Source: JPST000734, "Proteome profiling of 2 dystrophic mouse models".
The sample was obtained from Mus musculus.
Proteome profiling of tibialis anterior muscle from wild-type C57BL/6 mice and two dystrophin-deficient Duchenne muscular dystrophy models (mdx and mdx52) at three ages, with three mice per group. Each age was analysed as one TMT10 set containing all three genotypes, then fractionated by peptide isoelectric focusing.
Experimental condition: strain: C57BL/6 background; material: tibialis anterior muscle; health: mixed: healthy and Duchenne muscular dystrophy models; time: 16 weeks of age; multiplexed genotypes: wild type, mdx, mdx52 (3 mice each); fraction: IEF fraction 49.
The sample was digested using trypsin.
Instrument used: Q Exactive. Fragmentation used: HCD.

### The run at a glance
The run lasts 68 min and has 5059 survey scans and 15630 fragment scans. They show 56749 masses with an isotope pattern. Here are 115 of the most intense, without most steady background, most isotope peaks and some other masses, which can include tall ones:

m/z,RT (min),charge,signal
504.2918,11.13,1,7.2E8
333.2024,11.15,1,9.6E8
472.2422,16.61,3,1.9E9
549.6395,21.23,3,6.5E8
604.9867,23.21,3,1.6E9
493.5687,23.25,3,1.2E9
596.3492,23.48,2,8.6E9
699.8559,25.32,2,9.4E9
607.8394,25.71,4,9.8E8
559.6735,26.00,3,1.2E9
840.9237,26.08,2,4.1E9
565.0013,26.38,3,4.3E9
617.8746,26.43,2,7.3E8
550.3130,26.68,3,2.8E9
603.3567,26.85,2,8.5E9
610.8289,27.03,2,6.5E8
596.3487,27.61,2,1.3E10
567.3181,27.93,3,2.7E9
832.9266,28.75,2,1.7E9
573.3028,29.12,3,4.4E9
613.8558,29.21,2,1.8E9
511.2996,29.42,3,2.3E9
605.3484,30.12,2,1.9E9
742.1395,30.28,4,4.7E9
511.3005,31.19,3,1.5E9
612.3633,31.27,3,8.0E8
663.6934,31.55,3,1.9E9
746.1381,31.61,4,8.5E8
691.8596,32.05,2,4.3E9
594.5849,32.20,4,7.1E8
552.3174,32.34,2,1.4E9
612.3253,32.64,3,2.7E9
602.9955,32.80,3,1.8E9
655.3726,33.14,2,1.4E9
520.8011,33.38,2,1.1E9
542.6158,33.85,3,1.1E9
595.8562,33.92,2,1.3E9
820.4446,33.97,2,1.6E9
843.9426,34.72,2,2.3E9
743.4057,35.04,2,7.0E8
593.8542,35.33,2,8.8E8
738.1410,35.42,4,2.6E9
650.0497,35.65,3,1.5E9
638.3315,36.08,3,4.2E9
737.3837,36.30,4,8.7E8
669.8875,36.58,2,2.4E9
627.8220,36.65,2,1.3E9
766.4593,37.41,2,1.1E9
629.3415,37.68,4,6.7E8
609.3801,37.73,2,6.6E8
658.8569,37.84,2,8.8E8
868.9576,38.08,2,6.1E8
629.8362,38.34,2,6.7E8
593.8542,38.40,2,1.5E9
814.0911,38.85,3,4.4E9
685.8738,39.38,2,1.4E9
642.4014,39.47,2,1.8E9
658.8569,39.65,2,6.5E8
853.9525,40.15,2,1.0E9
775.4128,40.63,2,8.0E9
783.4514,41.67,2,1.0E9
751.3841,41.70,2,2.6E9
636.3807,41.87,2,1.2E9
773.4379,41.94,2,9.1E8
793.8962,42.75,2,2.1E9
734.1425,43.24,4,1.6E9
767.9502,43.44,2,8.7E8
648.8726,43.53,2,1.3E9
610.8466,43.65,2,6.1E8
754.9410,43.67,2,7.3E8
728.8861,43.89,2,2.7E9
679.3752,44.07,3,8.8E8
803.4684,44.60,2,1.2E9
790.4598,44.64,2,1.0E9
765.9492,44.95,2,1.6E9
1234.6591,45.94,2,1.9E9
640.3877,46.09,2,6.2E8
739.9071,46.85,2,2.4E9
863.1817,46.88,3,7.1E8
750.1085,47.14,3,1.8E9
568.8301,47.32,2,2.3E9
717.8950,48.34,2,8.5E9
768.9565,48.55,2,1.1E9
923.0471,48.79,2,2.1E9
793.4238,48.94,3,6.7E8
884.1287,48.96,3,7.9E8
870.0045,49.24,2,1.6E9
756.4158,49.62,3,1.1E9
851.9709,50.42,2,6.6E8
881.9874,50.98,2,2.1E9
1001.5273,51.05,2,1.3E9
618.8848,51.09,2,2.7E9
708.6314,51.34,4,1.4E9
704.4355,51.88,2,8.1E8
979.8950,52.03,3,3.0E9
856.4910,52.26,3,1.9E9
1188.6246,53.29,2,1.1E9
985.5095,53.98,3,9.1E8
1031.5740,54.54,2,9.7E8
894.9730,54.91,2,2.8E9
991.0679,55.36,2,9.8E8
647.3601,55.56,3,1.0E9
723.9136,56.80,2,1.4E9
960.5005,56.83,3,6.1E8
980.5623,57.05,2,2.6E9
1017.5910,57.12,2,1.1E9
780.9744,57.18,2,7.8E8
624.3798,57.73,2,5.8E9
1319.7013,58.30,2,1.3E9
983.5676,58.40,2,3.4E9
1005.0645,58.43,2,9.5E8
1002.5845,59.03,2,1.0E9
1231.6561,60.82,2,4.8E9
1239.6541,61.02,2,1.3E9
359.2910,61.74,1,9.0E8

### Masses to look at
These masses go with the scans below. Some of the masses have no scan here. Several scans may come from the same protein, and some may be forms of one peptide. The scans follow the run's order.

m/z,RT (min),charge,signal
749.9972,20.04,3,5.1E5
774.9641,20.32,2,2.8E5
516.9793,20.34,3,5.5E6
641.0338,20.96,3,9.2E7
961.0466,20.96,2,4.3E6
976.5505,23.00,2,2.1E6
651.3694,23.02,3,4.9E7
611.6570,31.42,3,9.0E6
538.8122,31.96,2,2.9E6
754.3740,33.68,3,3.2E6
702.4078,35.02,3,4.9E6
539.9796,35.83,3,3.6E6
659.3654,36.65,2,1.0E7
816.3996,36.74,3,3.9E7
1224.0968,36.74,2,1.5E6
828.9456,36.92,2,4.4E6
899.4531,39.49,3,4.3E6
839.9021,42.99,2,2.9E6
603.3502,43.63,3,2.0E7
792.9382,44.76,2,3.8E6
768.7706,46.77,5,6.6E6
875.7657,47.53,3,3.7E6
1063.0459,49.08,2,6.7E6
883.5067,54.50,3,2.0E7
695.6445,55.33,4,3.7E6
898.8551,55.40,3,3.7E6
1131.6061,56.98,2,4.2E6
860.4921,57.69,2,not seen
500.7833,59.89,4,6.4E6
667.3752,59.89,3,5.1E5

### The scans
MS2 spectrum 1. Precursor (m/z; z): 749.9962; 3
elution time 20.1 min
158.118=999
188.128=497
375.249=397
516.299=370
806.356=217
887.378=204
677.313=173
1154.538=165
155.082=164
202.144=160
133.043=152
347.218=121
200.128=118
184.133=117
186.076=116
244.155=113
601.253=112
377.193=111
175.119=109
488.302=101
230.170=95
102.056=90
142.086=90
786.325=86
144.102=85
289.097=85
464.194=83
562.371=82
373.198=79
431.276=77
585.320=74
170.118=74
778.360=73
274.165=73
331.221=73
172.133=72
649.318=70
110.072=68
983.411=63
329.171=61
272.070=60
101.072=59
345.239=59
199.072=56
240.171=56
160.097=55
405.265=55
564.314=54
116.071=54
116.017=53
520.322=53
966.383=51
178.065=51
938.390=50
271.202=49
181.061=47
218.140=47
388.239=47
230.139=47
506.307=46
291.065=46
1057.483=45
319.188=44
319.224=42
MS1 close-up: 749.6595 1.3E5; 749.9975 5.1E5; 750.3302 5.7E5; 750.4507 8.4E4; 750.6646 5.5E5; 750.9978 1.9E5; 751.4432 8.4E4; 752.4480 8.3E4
Top candidate: (tmt)-TGQ(deam)C(cam)EC(cam)QPGITGQHC(cam)ER
Posterior probability: 0.95
Not ruled out: -
From: Laminin subunit gamma-1 (Lamc1, P02468)
Peak identities: imm(Q) (101.072), imm(E) (102.056), imm(H) (110.072), imm(C(cam)) (133.043), y_1 (175.119), whole tag (230.170), b_1 (331.221), b_2 (388.239), y_3 (464.194), y_4 (601.253), a_4 (649.318), b_4 (677.313), a_5 (778.360), y_6 (786.325), b_5 (806.356), y_7 (887.378), a_6 (938.390), b_6 (966.383), y_9 (1057.483), y_10 (1154.538)

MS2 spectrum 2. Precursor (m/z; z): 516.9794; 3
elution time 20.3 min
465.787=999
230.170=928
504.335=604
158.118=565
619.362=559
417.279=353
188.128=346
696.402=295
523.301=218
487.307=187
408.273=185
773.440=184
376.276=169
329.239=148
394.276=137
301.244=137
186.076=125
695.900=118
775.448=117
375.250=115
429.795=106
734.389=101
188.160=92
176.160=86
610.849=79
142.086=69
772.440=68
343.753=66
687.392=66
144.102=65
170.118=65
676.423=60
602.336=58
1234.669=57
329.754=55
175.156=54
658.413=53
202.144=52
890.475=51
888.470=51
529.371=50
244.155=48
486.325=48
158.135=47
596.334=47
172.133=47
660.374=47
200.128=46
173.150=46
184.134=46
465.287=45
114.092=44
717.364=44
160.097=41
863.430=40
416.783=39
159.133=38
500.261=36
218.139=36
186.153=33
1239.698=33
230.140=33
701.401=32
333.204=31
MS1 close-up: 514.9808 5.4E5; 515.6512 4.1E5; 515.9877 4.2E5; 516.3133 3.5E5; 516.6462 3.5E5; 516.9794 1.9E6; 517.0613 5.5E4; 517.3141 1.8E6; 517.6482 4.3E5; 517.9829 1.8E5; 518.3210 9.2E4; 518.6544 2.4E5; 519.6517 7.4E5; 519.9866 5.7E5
Top candidate: (tmt)-VK(tmt)EN(deam)DQK(tmt)
Posterior probability: 0.99
Not ruled out: -
From: Large ribosomal subunit protein eL21 (Rpl21, O09167)
Peak identities: whole tag (230.170), y_2-NH3^2 (244.155), a_1 (301.244), b_1 (329.239), b_2^2 (343.753), y_1 (376.276), b_3^2 (408.273), b_4^2 (465.787), y_2-H2O (486.325), y_2-NH3 (487.307), y_2 (504.335), b_5^2 (523.301), y_3-NH3 (602.336), y_6^2 (610.849), y_3 (619.362), y_4-NH3 (717.364), y_4 (734.389), y_5 (863.430)

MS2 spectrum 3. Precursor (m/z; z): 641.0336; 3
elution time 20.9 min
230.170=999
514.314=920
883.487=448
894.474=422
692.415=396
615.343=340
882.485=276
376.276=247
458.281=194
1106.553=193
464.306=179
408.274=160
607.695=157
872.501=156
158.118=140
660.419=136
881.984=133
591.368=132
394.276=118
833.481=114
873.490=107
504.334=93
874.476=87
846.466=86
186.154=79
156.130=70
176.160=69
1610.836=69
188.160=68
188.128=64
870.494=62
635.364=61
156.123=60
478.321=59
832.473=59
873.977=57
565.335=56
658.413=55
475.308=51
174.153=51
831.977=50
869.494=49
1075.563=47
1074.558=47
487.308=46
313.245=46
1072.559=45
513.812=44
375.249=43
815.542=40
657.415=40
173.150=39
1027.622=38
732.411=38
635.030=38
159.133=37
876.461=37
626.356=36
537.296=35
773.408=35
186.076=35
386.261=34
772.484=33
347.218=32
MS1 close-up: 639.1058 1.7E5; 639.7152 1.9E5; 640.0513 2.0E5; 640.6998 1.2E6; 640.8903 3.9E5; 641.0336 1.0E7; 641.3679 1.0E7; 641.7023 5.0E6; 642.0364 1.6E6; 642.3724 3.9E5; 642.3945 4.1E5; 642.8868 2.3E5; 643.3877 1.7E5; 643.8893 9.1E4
Top candidate: (tmt)-K(succ)K(tmt)PDSDTSQK(tmt)
Posterior probability: 0.90
Not ruled out: -
From: Isoform 2 of Aspartyl/asparaginyl beta-hydroxylase (Asph, Q8BSY0-2) (or a close relative)
Peak identities: whole tag (230.170), y_1 (376.276), b_2^2 (408.274), b_1 (458.281), y_2-NH3 (487.308), y_2 (504.334), b_4^2 (514.314), y_3 (591.368), b_6^2 (615.343), precursor-H2O^3 (635.030), precursor-NH3^3 (635.364), y_4 (692.415), y_9^2 (732.411), b_9^2 (773.408), b_2 (815.542), y_6-H2O (876.461), y_6 (894.474), b_4 (1027.622), y_8 (1106.553)

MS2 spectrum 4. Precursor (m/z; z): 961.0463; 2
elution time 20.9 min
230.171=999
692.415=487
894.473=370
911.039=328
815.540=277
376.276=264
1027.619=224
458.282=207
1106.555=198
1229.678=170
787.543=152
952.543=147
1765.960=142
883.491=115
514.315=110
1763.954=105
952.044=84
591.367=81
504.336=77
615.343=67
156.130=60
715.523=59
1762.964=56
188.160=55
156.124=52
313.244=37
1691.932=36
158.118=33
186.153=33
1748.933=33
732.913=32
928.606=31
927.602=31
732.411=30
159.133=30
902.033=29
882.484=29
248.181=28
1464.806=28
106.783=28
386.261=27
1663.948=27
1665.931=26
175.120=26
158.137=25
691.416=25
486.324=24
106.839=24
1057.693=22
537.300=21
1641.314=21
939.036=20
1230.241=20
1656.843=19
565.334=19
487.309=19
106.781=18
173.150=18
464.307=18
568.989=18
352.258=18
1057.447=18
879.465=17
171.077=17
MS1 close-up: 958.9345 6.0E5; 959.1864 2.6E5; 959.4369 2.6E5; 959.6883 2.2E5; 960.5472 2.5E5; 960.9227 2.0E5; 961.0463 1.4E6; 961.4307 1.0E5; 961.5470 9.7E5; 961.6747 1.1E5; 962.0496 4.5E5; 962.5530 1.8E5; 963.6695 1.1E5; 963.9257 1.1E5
Same neutral mass as scan 3, at another charge and at about the same time. The peaks in common include that scan's b_6^2, y_1, y_2, y_3, y_4, y_6, y_8 and y_9^2.
Top candidate: (tmt)-K(succ)K(tmt)PDSDTSQK(tmt)
Posterior probability: 0.90
Not ruled out: -
From: Isoform 2 of Aspartyl/asparaginyl beta-hydroxylase (Asph, Q8BSY0-2) (or a close relative)
Peak identities: whole tag (230.171), y_1 (376.276), b_1 (458.282), y_2-H2O (486.324), y_2-NH3 (487.309), y_2 (504.336), y_3 (591.367), b_6^2 (615.343), y_4 (692.415), y_9^2 (732.411), y_9^2 13C (732.913), a_2 (787.543), b_2 (815.540), y_6 (894.473), precursor-H2O^2 (952.044), precursor-H2O^2 13C (952.543), b_4 (1027.619), y_8 (1106.555), b_6 (1229.678)

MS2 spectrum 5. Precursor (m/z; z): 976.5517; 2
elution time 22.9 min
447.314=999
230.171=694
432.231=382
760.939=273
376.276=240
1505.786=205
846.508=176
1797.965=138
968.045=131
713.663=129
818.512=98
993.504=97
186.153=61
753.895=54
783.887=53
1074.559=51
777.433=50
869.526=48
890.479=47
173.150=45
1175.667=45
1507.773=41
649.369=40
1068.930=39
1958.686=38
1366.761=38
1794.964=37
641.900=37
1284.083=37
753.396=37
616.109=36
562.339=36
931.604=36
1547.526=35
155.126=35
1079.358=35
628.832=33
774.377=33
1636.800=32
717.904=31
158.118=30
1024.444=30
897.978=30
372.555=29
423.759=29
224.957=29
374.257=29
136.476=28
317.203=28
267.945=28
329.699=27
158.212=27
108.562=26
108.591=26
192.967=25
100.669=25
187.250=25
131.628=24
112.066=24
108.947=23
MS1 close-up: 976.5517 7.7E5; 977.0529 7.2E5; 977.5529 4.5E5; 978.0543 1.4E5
Top candidate: (tmt)-SDGK(tmt)ISEQSDAK(tmt)
Posterior probability: 0.99
Not ruled out: -
From: ATP synthase F(1) complex subunit alpha, mitochondrial (Atp5f1a, Q03265)
Peak identities: whole tag (230.171), b_1 (317.203), y_1 (376.276), b_2 (432.231), y_2 (447.314), y_3 (562.339), y_4 (649.369), b_10^2 (753.396), b_10^2 13C (753.895), y_10^2 (760.939), y_5 (777.433), a_4 (818.512), b_4 (846.508), precursor-NH3^2 (968.045), y_7 (993.504), b_7 (1175.667), b_10 (1505.786)

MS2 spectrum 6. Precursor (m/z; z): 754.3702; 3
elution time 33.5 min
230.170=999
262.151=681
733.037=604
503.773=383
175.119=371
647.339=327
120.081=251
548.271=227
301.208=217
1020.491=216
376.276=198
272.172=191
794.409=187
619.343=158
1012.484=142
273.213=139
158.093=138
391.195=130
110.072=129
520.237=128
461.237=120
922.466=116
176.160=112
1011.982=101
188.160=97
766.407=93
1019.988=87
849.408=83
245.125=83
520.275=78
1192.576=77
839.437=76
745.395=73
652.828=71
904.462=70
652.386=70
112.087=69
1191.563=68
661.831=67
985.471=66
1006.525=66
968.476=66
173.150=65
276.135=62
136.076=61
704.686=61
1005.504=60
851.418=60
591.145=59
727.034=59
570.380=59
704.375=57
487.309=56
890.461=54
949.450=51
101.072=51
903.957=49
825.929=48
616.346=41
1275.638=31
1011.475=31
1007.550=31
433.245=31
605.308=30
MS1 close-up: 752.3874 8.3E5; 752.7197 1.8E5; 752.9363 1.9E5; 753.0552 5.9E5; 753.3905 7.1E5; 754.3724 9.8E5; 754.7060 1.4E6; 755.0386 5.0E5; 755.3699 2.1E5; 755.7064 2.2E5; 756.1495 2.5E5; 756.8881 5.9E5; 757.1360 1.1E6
Top candidate: (tmt)-AC(cam)SVFQM(ox)ADK(tmt)EEESR
Posterior probability: 0.99
Not ruled out: -
From: Antiviral innate immune response receptor RIG-I (Rigi, Q6Q899)
Peak identities: imm(Q) (101.072), imm(R-NH3) (112.087), imm(F) (120.081), y_1-NH3 (158.093), y_1 (175.119), whole tag (230.170), y_2-NH3 (245.125), y_2 (262.151), a_1 (273.213), int FQ (276.135), b_1 (301.208), y_3 (391.195), a_2 (433.245), b_2 (461.237), int K(tmt)E (487.309), y_6^2 (503.773), y_4 (520.237), a_3 (520.275), b_3 (548.271), a_4 (619.343), b_4 (647.339), precursor-CH4SO^3 (733.037), int K(tmt)EEE (745.395), b_5 (794.409), b_6-H2O (904.462), b_6 (922.466), b_7-CH4SO (1005.504), b_9-CH4SO (1191.563), b_9-CH4SO 13C (1192.576), y_9-CH4SO (1275.638)

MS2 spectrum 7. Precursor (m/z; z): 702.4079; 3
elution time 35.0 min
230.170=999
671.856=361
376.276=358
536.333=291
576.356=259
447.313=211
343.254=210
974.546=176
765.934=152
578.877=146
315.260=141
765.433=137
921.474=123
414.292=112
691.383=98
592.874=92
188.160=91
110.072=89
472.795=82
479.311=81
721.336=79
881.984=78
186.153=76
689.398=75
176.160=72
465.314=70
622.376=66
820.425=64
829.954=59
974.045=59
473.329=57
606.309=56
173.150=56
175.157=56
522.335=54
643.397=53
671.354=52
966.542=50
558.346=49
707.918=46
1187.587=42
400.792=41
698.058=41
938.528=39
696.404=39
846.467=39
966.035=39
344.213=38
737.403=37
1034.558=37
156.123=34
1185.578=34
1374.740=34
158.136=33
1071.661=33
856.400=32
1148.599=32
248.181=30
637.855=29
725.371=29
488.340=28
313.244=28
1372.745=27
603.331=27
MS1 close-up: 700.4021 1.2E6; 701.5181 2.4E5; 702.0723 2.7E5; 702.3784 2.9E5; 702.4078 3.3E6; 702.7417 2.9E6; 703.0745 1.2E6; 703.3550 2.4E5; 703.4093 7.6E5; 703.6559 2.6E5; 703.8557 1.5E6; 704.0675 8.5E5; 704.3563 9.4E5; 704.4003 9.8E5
Top candidate: (tmt)-LAGK(tmt)ENITEDEAK(tmt)
Posterior probability: 0.99
Not ruled out: -
From: BRO1 domain-containing protein BROX (Brox, Q8K2Q7)
Peak identities: whole tag (230.170), a_1 (315.260), b_1 (343.254), y_1 (376.276), b_2 (414.292), y_2 (447.313), b_5^2 (479.311), b_6^2 (536.333), y_3-H2O (558.346), y_3 (576.356), b_7^2 (592.874), b_8^2 (643.397), y_4 (691.383), precursor-H2O^3 (696.404), b_9^2 (707.918), b_10^2 (765.433), b_10^2 13C (765.934), y_5 (820.425), b_11^2 (829.954), y_11^2 (846.467), y_12^2 (881.984), y_6 (921.474), y_7 (1034.558), b_6 (1071.661), y_8 (1148.599)

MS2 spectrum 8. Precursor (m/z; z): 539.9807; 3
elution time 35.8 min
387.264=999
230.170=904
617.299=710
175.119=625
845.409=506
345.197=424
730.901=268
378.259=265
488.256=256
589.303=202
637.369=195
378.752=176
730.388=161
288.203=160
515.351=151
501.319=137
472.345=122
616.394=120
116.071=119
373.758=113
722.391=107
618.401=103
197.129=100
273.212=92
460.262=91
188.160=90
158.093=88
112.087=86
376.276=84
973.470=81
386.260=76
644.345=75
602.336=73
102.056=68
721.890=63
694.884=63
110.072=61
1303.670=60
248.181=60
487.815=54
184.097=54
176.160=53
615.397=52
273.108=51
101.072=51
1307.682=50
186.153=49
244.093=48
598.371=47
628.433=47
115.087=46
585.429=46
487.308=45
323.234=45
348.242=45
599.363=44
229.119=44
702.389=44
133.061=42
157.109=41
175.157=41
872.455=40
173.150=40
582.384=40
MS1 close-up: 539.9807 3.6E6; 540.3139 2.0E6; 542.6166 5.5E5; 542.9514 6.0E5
Top candidate: (tmt)-DEEIEQLK(tmt)R
Posterior probability: 0.40
Not ruled out: (tmt)-DEEIEQIK(tmt)R (0.40)
These differ only by I and L, which have the same mass.
From: Myosin-3 (Myh3, P13541), if the peptide is right
Peak identities (first sequence): imm(Q) (101.072), imm(E) (102.056), imm(R-NH3) (112.087), y_1-H2O (157.109), y_1-NH3 (158.093), y_1 (175.119), whole tag (230.170), y_3^2 (323.234), b_1 (345.197), y_4-NH3^2 (378.752), y_4^2 (387.264), y_2-NH3 (515.351), y_3-NH3 (628.433), y_8^2 (637.369), b_5 (845.409), b_6 (973.470)

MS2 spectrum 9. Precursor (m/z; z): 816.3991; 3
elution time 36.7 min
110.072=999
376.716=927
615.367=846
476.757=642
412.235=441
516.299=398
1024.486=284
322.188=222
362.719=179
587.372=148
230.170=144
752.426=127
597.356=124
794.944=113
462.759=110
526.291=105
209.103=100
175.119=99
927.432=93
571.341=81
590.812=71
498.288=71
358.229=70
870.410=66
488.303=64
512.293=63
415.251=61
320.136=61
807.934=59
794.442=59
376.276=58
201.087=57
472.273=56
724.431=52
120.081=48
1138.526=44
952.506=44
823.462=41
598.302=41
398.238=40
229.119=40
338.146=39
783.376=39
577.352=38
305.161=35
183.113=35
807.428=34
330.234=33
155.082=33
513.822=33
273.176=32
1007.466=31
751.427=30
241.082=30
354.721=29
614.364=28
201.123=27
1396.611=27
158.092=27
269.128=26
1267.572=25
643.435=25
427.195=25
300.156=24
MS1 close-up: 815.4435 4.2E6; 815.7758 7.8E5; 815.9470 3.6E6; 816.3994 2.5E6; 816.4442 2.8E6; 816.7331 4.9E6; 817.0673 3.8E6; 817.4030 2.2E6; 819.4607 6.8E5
Top candidate: (tmt)-QGTVHAEVEENPGSGQFEFR
Posterior probability: 0.99
Not ruled out: -
From: Mitochondrial import inner membrane translocase subunit Tim21 (Timm21, Q8CCM6)
Peak identities: imm(H) (110.072), imm(F) (120.081), int PG (155.082), y_1-NH3 (158.092), y_1 (175.119), int TV-H2O (183.113), int AE (201.087), int TV (201.123), int HA (209.103), int EV (229.119), whole tag (230.170), int AEV (300.156), y_2-NH3 (305.161), int HAE-H2O (320.136), y_2 (322.188), a_1 (330.234), int HAE (338.146), b_1 (358.229), b_5^2 (376.716), b_6^2 (412.235), b_2 (415.251), y_7-NH3^2 (427.195), b_7^2 (476.757), a_3 (488.303), b_3-H2O (498.288), b_3 (516.299), b_8^2 (526.291), a_4 (587.372), b_9^2 (590.812), b_4-H2O (597.356), y_4 (598.302), b_4 (615.367), a_5 (724.431), b_5 (752.426), y_6 (783.376), b_6 (823.462), y_7 (870.410), y_8 (927.432), b_7 (952.506), y_9-NH3 (1007.466), y_9 (1024.486), y_10 (1138.526), y_11 (1267.572), y_12 (1396.611)

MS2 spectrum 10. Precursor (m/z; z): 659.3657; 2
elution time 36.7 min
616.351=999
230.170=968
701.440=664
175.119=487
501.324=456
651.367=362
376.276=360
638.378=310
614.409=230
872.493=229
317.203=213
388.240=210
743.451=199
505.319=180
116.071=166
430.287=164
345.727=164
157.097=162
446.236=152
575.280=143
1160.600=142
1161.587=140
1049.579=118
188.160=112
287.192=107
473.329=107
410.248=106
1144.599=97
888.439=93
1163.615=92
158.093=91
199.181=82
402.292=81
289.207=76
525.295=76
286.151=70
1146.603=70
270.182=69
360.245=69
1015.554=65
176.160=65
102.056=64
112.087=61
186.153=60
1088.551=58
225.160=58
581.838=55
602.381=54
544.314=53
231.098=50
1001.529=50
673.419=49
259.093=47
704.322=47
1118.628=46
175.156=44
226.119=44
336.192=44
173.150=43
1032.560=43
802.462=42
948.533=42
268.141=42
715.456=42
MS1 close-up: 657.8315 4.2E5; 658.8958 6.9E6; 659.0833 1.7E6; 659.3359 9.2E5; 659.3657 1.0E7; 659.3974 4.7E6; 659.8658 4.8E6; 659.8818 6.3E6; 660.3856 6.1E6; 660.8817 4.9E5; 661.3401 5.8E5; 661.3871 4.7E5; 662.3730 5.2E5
Top candidate: (tmt)-SLALEEE(me)QR
Posterior probability: 0.90
Not ruled out: -
From: Protein-cysteine N-palmitoyltransferase HHAT-like protein (Hhatl, Q9D1G3)
Peak identities: imm(E) (102.056), imm(R-NH3) (112.087), y_1-NH3 (158.093), y_1 (175.119), whole tag (230.170), y_2-NH3 (286.151), a_1 (289.207), b_1 (317.203), a_2 (402.292), b_2 (430.287), y_3 (446.236), a_3 (473.329), b_3 (501.324), y_4 (575.280), b_4 (614.409), y_5 (704.322), a_5 (715.456), b_5 (743.451), b_6 (872.493), y_7 (888.439), y_8 (1001.529), b_7 (1015.554)

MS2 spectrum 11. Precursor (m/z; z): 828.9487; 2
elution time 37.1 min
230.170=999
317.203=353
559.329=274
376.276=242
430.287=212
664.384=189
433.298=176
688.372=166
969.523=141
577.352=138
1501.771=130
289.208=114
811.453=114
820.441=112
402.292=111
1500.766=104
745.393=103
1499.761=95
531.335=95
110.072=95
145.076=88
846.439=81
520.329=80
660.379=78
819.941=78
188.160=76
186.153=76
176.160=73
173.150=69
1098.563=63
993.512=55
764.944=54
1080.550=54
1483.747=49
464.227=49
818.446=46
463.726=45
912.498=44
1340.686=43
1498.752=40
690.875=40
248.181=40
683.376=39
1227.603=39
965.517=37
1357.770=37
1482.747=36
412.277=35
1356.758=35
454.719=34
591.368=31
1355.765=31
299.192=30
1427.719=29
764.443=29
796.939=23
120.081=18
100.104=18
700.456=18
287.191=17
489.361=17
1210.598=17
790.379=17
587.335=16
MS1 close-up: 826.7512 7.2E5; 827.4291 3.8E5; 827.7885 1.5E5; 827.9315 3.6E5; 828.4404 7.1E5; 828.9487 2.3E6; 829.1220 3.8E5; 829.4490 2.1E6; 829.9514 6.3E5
Top candidate: (tmt)-SLEEGTFSGSGK(tmt)
Posterior probability: 0.99
Not ruled out: -
From: Leucine-rich repeat-containing protein 38 (Lrrc38, A2VDH3)
Peak identities: imm(F) (120.081), whole tag (230.170), a_1 (289.208), b_1 (317.203), y_1 (376.276), a_2 (402.292), b_2-H2O (412.277), b_2 (430.287), y_2 (433.298), y_3 (520.329), a_3 (531.335), b_3 (559.329), y_4 (577.352), a_4 (660.379), y_5 (664.384), b_4 (688.372), b_5 (745.393), y_6 (811.453), a_6 (818.446), precursor-H2O^2 (819.941), precursor-NH3^2 (820.441), b_6 (846.439), y_7 (912.498), a_7 (965.517), y_8 (969.523), b_7 (993.512), b_8 (1080.550), y_9 (1098.563), y_10 (1227.603), y_11 (1340.686)

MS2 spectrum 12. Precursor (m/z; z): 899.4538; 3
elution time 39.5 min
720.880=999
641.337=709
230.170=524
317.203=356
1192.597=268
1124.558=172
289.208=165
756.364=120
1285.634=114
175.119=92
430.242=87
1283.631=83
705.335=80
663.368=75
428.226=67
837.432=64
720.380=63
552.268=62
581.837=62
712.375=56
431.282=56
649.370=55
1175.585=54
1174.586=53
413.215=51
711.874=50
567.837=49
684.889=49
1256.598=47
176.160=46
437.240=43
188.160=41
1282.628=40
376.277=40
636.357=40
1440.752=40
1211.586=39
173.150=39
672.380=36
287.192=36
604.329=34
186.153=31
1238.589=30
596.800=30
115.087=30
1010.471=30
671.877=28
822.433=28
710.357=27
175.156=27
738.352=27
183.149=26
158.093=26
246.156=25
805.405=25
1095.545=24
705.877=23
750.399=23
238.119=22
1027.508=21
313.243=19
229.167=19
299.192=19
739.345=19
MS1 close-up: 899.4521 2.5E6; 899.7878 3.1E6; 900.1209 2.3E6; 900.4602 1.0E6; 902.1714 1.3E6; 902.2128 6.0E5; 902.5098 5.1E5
Top candidate: (tmt)-SPW(kyn)SNK(tmt)YDPPLEDGAM(ox)PSAR
Posterior probability: 0.85
Not ruled out: -
From: F-actin-capping protein subunit beta (Capzb, P47757)
Peak identities: y_1-NH3 (158.093), y_1 (175.119), whole tag (230.170), y_2 (246.156), a_1 (289.208), b_1 (317.203), y_4-NH3 (413.215), y_4 (430.242), int PPLE (437.240), int PPLED (552.268), b_6^2 (581.837), b_3 (604.329), int K(tmt)YD (636.357), y_7-CH4SO (641.337), b_7^2 (663.368), y_7 (705.335), b_8-H2O^2 (711.874), b_8-H2O^2 13C (712.375), b_8^2 (720.880), int NK(tmt)YD (750.399), y_8-CH4SO (756.364), b_5 (805.405), y_11-CH4SO (1095.545), y_12-CH4SO (1192.597), y_12-H2O (1238.589), y_12 (1256.598), b_8 (1440.752)

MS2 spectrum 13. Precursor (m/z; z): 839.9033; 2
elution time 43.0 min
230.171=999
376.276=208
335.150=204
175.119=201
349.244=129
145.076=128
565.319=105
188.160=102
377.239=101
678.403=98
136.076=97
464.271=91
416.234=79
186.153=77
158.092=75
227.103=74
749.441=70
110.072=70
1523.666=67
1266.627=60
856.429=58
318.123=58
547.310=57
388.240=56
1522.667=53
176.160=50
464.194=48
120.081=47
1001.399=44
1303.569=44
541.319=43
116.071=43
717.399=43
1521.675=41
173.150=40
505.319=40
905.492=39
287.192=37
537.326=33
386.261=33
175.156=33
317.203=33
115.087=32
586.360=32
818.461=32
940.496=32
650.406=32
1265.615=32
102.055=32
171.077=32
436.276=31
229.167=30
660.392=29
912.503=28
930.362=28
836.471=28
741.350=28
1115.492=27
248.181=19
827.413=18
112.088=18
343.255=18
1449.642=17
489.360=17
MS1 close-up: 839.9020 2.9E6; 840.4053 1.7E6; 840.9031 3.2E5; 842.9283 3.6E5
Top candidate: (tmt)-FSTIASSYEEC(cam)R
Posterior probability: 0.99
Not ruled out: -
From: Dipeptidyl peptidase 3 (Dpp3, Q99KK7)
Peak identities: imm(E) (102.055), imm(R-NH3) (112.088), imm(F) (120.081), imm(Y) (136.076), y_1-NH3 (158.092), y_1 (175.119), whole tag (230.171), y_2-NH3 (318.123), y_2 (335.150), a_1 (349.244), b_1 (377.239), a_2 (436.276), y_3 (464.194), b_2 (464.271), a_3 (537.326), b_3-H2O (547.310), b_3 (565.319), a_4 (650.406), b_4-H2O (660.392), b_4 (678.403), b_5 (749.441), b_6-H2O (818.461), b_6 (836.471), b_7-H2O (905.492), y_7 (930.362), y_8 (1001.399)

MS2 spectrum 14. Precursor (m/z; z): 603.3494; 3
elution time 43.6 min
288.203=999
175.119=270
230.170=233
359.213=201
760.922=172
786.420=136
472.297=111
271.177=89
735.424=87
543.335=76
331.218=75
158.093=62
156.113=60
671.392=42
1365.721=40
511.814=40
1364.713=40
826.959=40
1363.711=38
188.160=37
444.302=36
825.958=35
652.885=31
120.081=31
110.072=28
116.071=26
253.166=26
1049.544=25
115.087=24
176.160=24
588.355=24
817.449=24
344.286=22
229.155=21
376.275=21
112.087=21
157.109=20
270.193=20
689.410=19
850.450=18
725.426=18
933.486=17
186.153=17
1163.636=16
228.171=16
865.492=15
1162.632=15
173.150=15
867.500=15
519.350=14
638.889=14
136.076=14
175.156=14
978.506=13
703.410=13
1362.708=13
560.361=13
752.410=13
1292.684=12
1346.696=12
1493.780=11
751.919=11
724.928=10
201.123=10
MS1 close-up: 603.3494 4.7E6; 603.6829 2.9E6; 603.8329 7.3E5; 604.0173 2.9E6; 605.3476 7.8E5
Top candidate: no reliable match

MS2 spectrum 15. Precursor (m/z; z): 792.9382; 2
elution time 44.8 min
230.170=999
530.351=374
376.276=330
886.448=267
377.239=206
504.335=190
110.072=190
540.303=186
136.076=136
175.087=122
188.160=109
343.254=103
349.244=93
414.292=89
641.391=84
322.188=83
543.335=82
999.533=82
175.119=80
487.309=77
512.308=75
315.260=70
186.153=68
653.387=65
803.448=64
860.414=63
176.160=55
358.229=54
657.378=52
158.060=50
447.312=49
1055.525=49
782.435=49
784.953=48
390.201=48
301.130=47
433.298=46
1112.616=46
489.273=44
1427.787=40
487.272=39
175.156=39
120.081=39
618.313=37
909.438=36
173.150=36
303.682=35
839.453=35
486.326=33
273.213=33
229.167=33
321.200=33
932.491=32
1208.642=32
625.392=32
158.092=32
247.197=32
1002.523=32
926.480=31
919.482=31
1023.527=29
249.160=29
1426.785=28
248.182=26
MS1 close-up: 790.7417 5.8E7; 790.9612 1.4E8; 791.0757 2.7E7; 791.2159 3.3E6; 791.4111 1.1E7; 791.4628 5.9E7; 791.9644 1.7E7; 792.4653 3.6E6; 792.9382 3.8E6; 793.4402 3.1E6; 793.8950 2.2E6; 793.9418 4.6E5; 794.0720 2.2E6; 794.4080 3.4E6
Top candidate: (tmt)-FYIEGSEPGK(tmt)
Posterior probability: 0.99
Not ruled out: -
From: Mitochondrial import inner membrane translocase subunit Tim21 (Timm21, Q8CCM6)
Peak identities: imm(F) (120.081), imm(Y) (136.076), whole tag (230.170), a_1 (349.244), y_1 (376.276), b_1 (377.239), y_2 (433.298), a_2 (512.308), y_3 (530.351), b_2 (540.303), a_3 (625.392), b_3 (653.387), b_4 (782.435), y_6 (803.448), b_5 (839.453), b_6 (926.480), y_7 (932.491), b_7 (1055.525), y_9 (1208.642)

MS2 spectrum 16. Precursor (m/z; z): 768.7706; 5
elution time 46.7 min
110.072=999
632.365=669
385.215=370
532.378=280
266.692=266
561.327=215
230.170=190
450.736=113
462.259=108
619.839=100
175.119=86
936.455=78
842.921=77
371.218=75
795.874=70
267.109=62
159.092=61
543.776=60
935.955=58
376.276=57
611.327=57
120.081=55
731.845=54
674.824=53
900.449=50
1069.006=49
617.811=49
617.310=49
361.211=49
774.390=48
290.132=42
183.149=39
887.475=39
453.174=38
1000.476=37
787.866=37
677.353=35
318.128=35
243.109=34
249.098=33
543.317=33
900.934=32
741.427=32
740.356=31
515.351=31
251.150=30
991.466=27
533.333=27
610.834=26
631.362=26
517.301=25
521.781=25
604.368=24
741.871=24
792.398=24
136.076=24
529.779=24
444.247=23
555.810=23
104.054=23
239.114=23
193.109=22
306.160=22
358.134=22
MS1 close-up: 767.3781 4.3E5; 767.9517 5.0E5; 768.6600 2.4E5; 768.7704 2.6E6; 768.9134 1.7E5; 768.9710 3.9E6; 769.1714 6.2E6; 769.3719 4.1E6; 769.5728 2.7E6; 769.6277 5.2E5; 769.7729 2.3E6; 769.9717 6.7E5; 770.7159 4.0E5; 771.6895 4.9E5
Top candidate: (tmt)-MTVAHMWFDNQIHEADTTEDQSGATFDK(tmt)R
Posterior probability: 0.99
Not ruled out: -
From: Sodium/potassium-transporting ATPase subunit alpha-2 (Atp1a2, Q6PIE5)
Peak identities: imm(M) (104.054), imm(H) (110.072), imm(F) (120.081), imm(W) (159.092), y_1 (175.119), whole tag (230.170), int HE-CO (239.114), int NQ (243.109), int HE-H2O (249.098), int IH (251.150), y_2^2 (266.692), int HE (267.109), int MW-CO (290.132), int MW (318.128), int DNQ (358.134), b_1 (361.211), b_5^2 (385.215), b_2-H2O (444.247), b_6^2 (450.736), int HEAD (453.174), b_2 (462.259), y_2-NH3 (515.351), y_2 (532.378), a_3 (533.333), b_3-H2O (543.317), b_7^2 (543.776), y_8^2 (555.810), b_3 (561.327), a_4 (604.368), y_9-H2O^2 (610.834), y_9-NH3^2 (611.327), b_8^2 (617.310), b_8^2 13C (617.811), y_9^2 (619.839), b_4 (632.365), b_9^2 (674.824), y_10^2 (677.353), b_10^2 (731.845), y_11^2 (741.871), y_12^2 (792.398), b_11^2 (795.874), y_13^2 (842.921), y_15^2 (935.955), y_15^2 13C (936.455), y_16-H2O^2 (991.466), y_16^2 (1000.476), y_17^2 (1069.006)

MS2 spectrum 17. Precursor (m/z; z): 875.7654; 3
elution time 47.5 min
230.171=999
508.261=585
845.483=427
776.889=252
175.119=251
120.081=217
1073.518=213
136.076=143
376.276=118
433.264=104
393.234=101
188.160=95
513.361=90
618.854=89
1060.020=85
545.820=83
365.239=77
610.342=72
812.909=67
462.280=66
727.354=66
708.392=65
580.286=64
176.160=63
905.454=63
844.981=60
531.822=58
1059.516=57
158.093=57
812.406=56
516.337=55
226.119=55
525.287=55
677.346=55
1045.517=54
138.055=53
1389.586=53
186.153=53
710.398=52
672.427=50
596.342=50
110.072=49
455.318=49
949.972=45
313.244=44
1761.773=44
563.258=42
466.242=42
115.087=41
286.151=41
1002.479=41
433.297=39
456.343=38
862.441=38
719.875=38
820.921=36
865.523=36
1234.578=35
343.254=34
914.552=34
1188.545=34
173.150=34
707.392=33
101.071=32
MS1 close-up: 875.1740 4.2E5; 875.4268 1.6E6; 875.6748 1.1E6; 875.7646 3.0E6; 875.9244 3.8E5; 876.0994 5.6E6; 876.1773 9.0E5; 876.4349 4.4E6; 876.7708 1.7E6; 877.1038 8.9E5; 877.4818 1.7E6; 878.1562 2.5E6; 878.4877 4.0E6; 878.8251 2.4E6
Top candidate: (tmt)-YDK(tmt)PQEW(diox)DAQFFNYQR
Posterior probability: 0.90
Not ruled out: -
From: Alpha-mannosidase 2x (Man2a2, Q8BRK9)
Peak identities: imm(Q) (101.071), imm(F) (120.081), imm(Y) (136.076), y_1-NH3 (158.093), y_1 (175.119), int PQ (226.119), whole tag (230.171), y_2-NH3 (286.151), a_1 (365.239), b_1 (393.234), b_3^2 (433.264), int K(tmt)P (455.318), y_3 (466.242), b_2 (508.261), b_5^2 (545.820), y_4-NH3 (563.258), y_4 (580.286), b_6^2 (610.342), y_5 (727.354), b_8^2 (776.889), b_9^2 (812.406), b_9^2 13C (812.909), b_3 (865.523), b_11^2 (949.972), y_7 (1002.479), y_14^2 (1059.516), y_14^2 13C (1060.020), y_8 (1073.518), y_9 (1188.545), y_10-NH3 (1389.586)

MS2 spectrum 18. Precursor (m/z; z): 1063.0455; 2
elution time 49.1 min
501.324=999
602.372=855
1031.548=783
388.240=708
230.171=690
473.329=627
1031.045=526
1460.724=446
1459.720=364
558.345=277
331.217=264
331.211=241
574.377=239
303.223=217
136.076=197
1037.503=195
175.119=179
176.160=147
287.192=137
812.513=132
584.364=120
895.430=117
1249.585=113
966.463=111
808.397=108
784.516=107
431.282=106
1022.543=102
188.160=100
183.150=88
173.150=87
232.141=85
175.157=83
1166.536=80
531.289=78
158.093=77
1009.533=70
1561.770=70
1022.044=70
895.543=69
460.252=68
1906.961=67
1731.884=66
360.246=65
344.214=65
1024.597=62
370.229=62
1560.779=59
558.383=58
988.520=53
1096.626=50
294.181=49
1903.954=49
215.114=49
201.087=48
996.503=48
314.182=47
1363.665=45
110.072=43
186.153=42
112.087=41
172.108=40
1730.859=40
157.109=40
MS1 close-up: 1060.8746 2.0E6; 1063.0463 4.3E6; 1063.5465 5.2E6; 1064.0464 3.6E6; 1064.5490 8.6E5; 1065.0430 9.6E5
Top candidate: (tmt)-TGLTPLM(ox)EAASGGYAEVGR
Posterior probability: 0.99
Not ruled out: -
From: Ankyrin repeat domain-containing protein 17 (Ankrd17, Q99NH0)
Peak identities: imm(R-NH3) (112.087), imm(Y) (136.076), y_1-H2O (157.109), y_1-NH3 (158.093), y_1 (175.119), int EA (201.087), y_2-NH3 (215.114), whole tag (230.171), y_2 (232.141), a_1 (303.223), y_3-NH3 (314.182), y_3 (331.211), b_1 (331.217), a_2 (360.246), b_2-H2O (370.229), b_2 (388.240), y_4 (460.252), a_3 (473.329), b_3 (501.324), y_5 (531.289), a_4 (574.377), b_4-H2O (584.364), b_4 (602.372), a_6 (784.516), y_8 (808.397), b_6 (812.513), y_9 (895.430), b_7-CH4SO (895.543), y_10 (966.463), precursor-CH4SO^2 (1031.045), precursor-CH4SO^2 13C (1031.548), y_11 (1037.503), y_12 (1166.536), y_13-CH4SO (1249.585), y_15-CH4SO (1459.720), y_15-CH4SO 13C (1460.724)

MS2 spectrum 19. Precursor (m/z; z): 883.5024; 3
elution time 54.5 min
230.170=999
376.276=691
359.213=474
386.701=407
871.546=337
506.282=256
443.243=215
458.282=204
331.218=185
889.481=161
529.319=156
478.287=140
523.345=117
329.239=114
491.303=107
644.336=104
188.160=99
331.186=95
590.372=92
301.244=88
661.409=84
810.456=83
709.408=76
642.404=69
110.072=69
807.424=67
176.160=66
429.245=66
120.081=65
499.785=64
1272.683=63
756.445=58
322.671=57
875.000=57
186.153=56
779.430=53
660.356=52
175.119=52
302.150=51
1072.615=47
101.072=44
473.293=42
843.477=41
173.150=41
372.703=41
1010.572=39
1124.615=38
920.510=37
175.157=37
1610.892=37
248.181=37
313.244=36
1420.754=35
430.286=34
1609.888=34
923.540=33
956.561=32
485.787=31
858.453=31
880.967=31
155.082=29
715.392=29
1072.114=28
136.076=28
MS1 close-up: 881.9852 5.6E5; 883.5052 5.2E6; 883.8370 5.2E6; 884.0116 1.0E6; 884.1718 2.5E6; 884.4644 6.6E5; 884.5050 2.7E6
Top candidate: (tmt)-EFPGFLE(me)NQK(tmt)DPLAVDK(tmt)
Posterior probability: 0.75
Not ruled out: (tmt)-EFPGFLENQK(tmt)D(me)PLAVDK(tmt) (0.10)
The fragments leave the site open.
From: Protein S100-A10 (S100a10, P08207)
Peak identities (first sequence): imm(Q) (101.072), imm(F) (120.081), whole tag (230.170), int FPG (302.150), a_1 (331.218), b_1 (359.213), y_1 (376.276), y_2-H2O (473.293), a_2 (478.287), y_2 (491.303), b_2 (506.282), y_3 (590.372), b_4 (660.356), y_4 (661.409), int NQK(tmt)D (715.392), a_5 (779.430), b_5 (807.424), y_6 (871.546), b_11-NH3^2 (880.967), b_11^2 (889.481), b_6 (920.510), y_15^2 (1072.114), y_15^2 13C (1072.615)

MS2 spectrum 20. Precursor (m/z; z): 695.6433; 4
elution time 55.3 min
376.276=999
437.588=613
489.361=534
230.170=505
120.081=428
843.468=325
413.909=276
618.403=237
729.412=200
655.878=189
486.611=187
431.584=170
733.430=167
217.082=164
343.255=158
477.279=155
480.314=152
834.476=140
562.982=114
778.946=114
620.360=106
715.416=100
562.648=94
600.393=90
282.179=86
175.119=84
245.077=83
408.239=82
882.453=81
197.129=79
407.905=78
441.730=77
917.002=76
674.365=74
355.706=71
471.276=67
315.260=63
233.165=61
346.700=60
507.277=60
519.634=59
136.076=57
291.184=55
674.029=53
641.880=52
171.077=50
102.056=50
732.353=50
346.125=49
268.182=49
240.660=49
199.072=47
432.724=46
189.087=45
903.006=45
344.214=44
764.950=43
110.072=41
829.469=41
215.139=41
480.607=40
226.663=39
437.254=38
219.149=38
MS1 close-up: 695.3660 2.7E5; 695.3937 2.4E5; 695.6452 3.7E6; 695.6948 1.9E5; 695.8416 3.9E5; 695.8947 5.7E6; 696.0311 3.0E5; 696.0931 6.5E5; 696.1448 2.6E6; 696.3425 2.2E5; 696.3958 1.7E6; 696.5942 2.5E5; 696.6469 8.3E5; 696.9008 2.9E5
Top candidate: (tmt)-LHTEGDK(tmt)AFVEFLTDEIK(tmt)
Posterior probability: 0.99
Not ruled out: -
From: Complement component 1 Q subcomponent-binding protein, mitochondrial (C1qbp, O35658)
Peak identities: imm(E) (102.056), imm(H) (110.072), imm(F) (120.081), int TD-CO (189.087), int LT-H2O (197.129), int TD-H2O (199.072), int LT (215.139), int TD (217.082), whole tag (230.170), b_2^2 (240.660), int DE (245.077), b_3-H2O^2 (282.179), b_3^2 (291.184), a_1 (315.260), b_1 (343.255), int TDE (346.125), b_4-H2O^2 (346.700), b_4^2 (355.706), y_1 (376.276), b_7^3 (413.909), b_6-H2O^2 (432.724), b_8^3 (437.588), b_6^2 (441.730), b_2 (480.314), b_9^3 (486.611), y_2 (489.361), b_10^3 (519.634), b_11^3 (562.648), b_11^3 13C (562.982), y_3-H2O (600.393), y_3 (618.403), b_7^2 (620.360), b_8^2 (655.878), y_4-H2O (715.416), b_9^2 (729.412), y_4 (733.430), b_10^2 (778.946), y_5 (834.476), b_11^2 (843.468), b_6 (882.453), b_12^2 (917.002)

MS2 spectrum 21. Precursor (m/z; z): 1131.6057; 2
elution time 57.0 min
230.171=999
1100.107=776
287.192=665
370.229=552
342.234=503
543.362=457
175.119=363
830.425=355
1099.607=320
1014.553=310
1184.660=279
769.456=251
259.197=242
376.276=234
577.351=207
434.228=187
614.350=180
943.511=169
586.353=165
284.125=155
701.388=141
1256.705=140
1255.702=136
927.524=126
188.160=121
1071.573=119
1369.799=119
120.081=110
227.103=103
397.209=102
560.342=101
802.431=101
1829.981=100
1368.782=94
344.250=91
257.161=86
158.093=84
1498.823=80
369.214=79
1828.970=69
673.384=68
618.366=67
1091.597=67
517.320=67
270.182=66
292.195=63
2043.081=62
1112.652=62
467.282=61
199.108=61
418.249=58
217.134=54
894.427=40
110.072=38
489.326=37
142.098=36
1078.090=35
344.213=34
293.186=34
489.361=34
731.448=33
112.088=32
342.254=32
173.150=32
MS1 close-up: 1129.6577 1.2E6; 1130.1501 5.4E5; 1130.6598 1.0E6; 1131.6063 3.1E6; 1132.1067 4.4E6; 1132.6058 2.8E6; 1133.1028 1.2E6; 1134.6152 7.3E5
Top candidate: (tmt)-GM(ox)PFSELAGLSGTPEGLVVR
Posterior probability: 0.99
Not ruled out: -
From: Superkiller complex protein 2 (Skic2, Q6NZR5)
Peak identities: imm(R-NH3) (112.088), imm(F) (120.081), y_1-NH3 (158.093), y_1 (175.119), whole tag (230.171), y_2-NH3 (257.161), a_1 (259.197), int GLV (270.182), int PEG (284.125), b_1 (287.192), b_2-CH4SO (370.229), int PEGL (397.209), b_2 (434.228), b_3-CH4SO (467.282), y_5 (543.362), b_4-CH4SO (614.350), y_7 (769.456), b_6-CH4SO (830.425), b_6 (894.427), y_9 (927.524), b_7-CH4SO (943.511), y_10 (1014.553), b_9-CH4SO (1071.573), precursor-CH4SO^2 (1099.607), precursor-CH4SO^2 13C (1100.107), y_12 (1184.660), y_13 (1255.702), y_13 13C (1256.705), y_14 (1368.782), y_18 (1828.970), y_18 13C (1829.981)

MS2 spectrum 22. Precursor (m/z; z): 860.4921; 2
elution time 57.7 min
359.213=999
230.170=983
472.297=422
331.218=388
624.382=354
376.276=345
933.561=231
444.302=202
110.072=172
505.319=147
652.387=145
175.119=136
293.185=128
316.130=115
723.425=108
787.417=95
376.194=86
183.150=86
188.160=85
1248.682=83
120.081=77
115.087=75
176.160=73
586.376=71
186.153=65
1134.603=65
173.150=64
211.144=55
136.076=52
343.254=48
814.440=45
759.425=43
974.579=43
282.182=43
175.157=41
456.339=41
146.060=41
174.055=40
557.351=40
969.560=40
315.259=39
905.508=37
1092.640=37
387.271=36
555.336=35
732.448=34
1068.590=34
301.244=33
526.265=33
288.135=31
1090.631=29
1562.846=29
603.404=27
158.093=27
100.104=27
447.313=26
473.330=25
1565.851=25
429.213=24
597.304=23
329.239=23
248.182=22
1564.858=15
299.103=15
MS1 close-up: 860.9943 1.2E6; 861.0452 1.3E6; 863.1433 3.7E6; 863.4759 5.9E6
Top candidate: (tmt)-ELPW(diox)PLAFEK(tmt)
Posterior probability: 0.90
Not ruled out: -
From: Dipeptidyl peptidase 3 (Dpp3, Q99KK7)
Peak identities: imm(F) (120.081), int LP-CO (183.150), int LP (211.144), whole tag (230.170), int PLA (282.182), int PW(diox)-CO (288.135), int PW(diox) (316.130), a_1 (331.218), b_1 (359.213), y_1 (376.276), int LPW(diox) (429.213), a_2 (444.302), b_2 (472.297), y_2 (505.319), int LPW(diox)P (526.265), int PW(diox)PLA (597.304), y_3 (652.387), y_4 (723.425), a_4 (759.425), b_4 (787.417), y_6 (933.561), b_7 (1068.590), y_7-NH3 (1134.603), y_8 (1248.682)

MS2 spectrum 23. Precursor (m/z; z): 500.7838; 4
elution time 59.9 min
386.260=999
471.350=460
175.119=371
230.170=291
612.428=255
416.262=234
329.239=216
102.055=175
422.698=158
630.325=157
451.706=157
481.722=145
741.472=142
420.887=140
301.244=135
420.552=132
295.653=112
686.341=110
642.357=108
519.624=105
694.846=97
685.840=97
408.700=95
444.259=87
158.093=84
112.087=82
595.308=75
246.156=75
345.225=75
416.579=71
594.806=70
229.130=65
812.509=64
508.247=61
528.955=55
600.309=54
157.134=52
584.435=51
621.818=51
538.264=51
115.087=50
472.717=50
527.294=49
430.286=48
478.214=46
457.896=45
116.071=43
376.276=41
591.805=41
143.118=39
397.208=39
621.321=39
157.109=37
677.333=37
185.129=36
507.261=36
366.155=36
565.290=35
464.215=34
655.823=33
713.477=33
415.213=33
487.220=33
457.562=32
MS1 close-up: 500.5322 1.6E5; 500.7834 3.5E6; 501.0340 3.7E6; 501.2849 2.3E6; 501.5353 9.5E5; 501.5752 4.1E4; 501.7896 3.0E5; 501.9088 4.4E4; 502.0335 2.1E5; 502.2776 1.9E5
Top candidate: (tmt)-VGLLEALLPGQPEAVAR + a calcium ion in place of two protons (+37.947 Da) (site open)
Posterior probability: 0.90
Not ruled out: -
From: Glutathione synthetase (Gss, P51855)
Peak identities: imm(E) (102.055), imm(R-NH3) (112.087), y_1-H2O (157.109), int AL-CO (157.134), y_1-NH3 (158.093), y_1 (175.119), int AL (185.129), y_2-NH3 (229.130), whole tag (230.170), y_2 (246.156), a_1 (301.244), b_1 (329.239), y_3 (345.225), b_2 (386.260), y_4 (416.262), a_3 (471.350), y_9-H2O^2 (472.717), y_9^2 (481.722), y_10^2 (538.264), a_4 (584.435), y_11^2 (594.806), y_11^2 13C (595.308), b_4 (612.428), y_12-H2O^2 (621.321), y_12-NH3^2 (621.818), y_12^2 (630.325), y_13-H2O^2 (685.840), y_13-H2O^2 13C (686.341), y_13^2 (694.846), a_5 (713.477), b_5 (741.472), b_6 (812.509)

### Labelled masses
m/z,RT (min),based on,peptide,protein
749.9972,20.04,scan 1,(tmt)-TGQ(deam)C(cam)EC(cam)QPGITGQHC(cam)ER,Lamc1
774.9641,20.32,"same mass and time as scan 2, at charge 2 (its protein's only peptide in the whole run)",(tmt)-VK(tmt)EN(deam)DQK(tmt),Rpl21 (rests on one peptide)
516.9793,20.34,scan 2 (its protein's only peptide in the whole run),(tmt)-VK(tmt)EN(deam)DQK(tmt),Rpl21 (rests on one peptide)
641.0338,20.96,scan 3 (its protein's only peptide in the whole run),(tmt)-K(succ)K(tmt)PDSDTSQK(tmt),Asph (or a close relative) (rests on one peptide)
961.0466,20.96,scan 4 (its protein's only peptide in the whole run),(tmt)-K(succ)K(tmt)PDSDTSQK(tmt),Asph (or a close relative) (rests on one peptide)
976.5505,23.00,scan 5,(tmt)-SDGK(tmt)ISEQSDAK(tmt),Atp5f1a
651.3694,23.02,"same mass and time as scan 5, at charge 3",(tmt)-SDGK(tmt)ISEQSDAK(tmt),Atp5f1a
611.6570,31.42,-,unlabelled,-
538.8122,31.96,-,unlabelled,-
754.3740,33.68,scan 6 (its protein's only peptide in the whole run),(tmt)-AC(cam)SVFQM(ox)ADK(tmt)EEESR,Rigi (rests on one peptide)
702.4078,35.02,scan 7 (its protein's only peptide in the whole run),(tmt)-LAGK(tmt)ENITEDEAK(tmt),Brox (rests on one peptide)
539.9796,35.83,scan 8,(tmt)-DEEIEQLK(tmt)R (only a guess),"Myh3, if the peptide is right"
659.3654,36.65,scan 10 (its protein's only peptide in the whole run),(tmt)-SLALEEE(me)QR,Hhatl (rests on one peptide)
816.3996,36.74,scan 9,(tmt)-QGTVHAEVEENPGSGQFEFR,Timm21
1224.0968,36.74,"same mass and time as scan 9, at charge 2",(tmt)-QGTVHAEVEENPGSGQFEFR,Timm21
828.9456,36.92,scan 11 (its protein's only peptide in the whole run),(tmt)-SLEEGTFSGSGK(tmt),Lrrc38 (rests on one peptide)
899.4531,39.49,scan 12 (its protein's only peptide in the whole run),(tmt)-SPW(kyn)SNK(tmt)YDPPLEDGAM(ox)PSAR,Capzb (rests on one peptide)
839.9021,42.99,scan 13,(tmt)-FSTIASSYEEC(cam)R,Dpp3
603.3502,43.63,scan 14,unlabelled,-
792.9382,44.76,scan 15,(tmt)-FYIEGSEPGK(tmt),Timm21
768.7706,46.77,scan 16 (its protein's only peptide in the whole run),(tmt)-MTVAHMWFDNQIHEADTTEDQSGATFDK(tmt)R,Atp1a2 (rests on one peptide)
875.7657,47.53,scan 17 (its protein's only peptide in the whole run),(tmt)-YDK(tmt)PQEW(diox)DAQFFNYQR,Man2a2 (rests on one peptide)
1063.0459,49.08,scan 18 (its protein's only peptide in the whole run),(tmt)-TGLTPLM(ox)EAASGGYAEVGR,Ankrd17 (rests on one peptide)
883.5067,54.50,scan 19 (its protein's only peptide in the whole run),(tmt)-EFPGFLE(me)NQK(tmt)DPLAVDK(tmt) (site uncertain),S100a10 (rests on one peptide)
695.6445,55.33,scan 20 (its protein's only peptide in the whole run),(tmt)-LHTEGDK(tmt)AFVEFLTDEIK(tmt),C1qbp (rests on one peptide)
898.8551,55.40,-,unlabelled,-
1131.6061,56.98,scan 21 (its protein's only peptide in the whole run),(tmt)-GM(ox)PFSELAGLSGTPEGLVVR,Skic2 (rests on one peptide)
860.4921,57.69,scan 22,(tmt)-ELPW(diox)PLAFEK(tmt),Dpp3
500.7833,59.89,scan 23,"(tmt)-VGLLEALLPGQPEAVAR plus a calcium ion in place of two protons (+37.947 Da), site not determined",Gss
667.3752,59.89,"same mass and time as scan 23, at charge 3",(tmt)-VGLLEALLPGQPEAVAR + a calcium ion in place of two protons (+37.947 Da) (site open),Gss

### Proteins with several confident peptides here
- Scans 9 and 15: 2 peptides of Mitochondrial import inner membrane translocase subunit Tim21 (Timm21, Q8CCM6). These scans cover residues 193-222 of its 244 residues.
- Scans 13 and 22: 2 peptides of Dipeptidyl peptidase 3 (Dpp3, Q99KK7). These scans cover residues 356-365 and 499-510 of its 738 residues.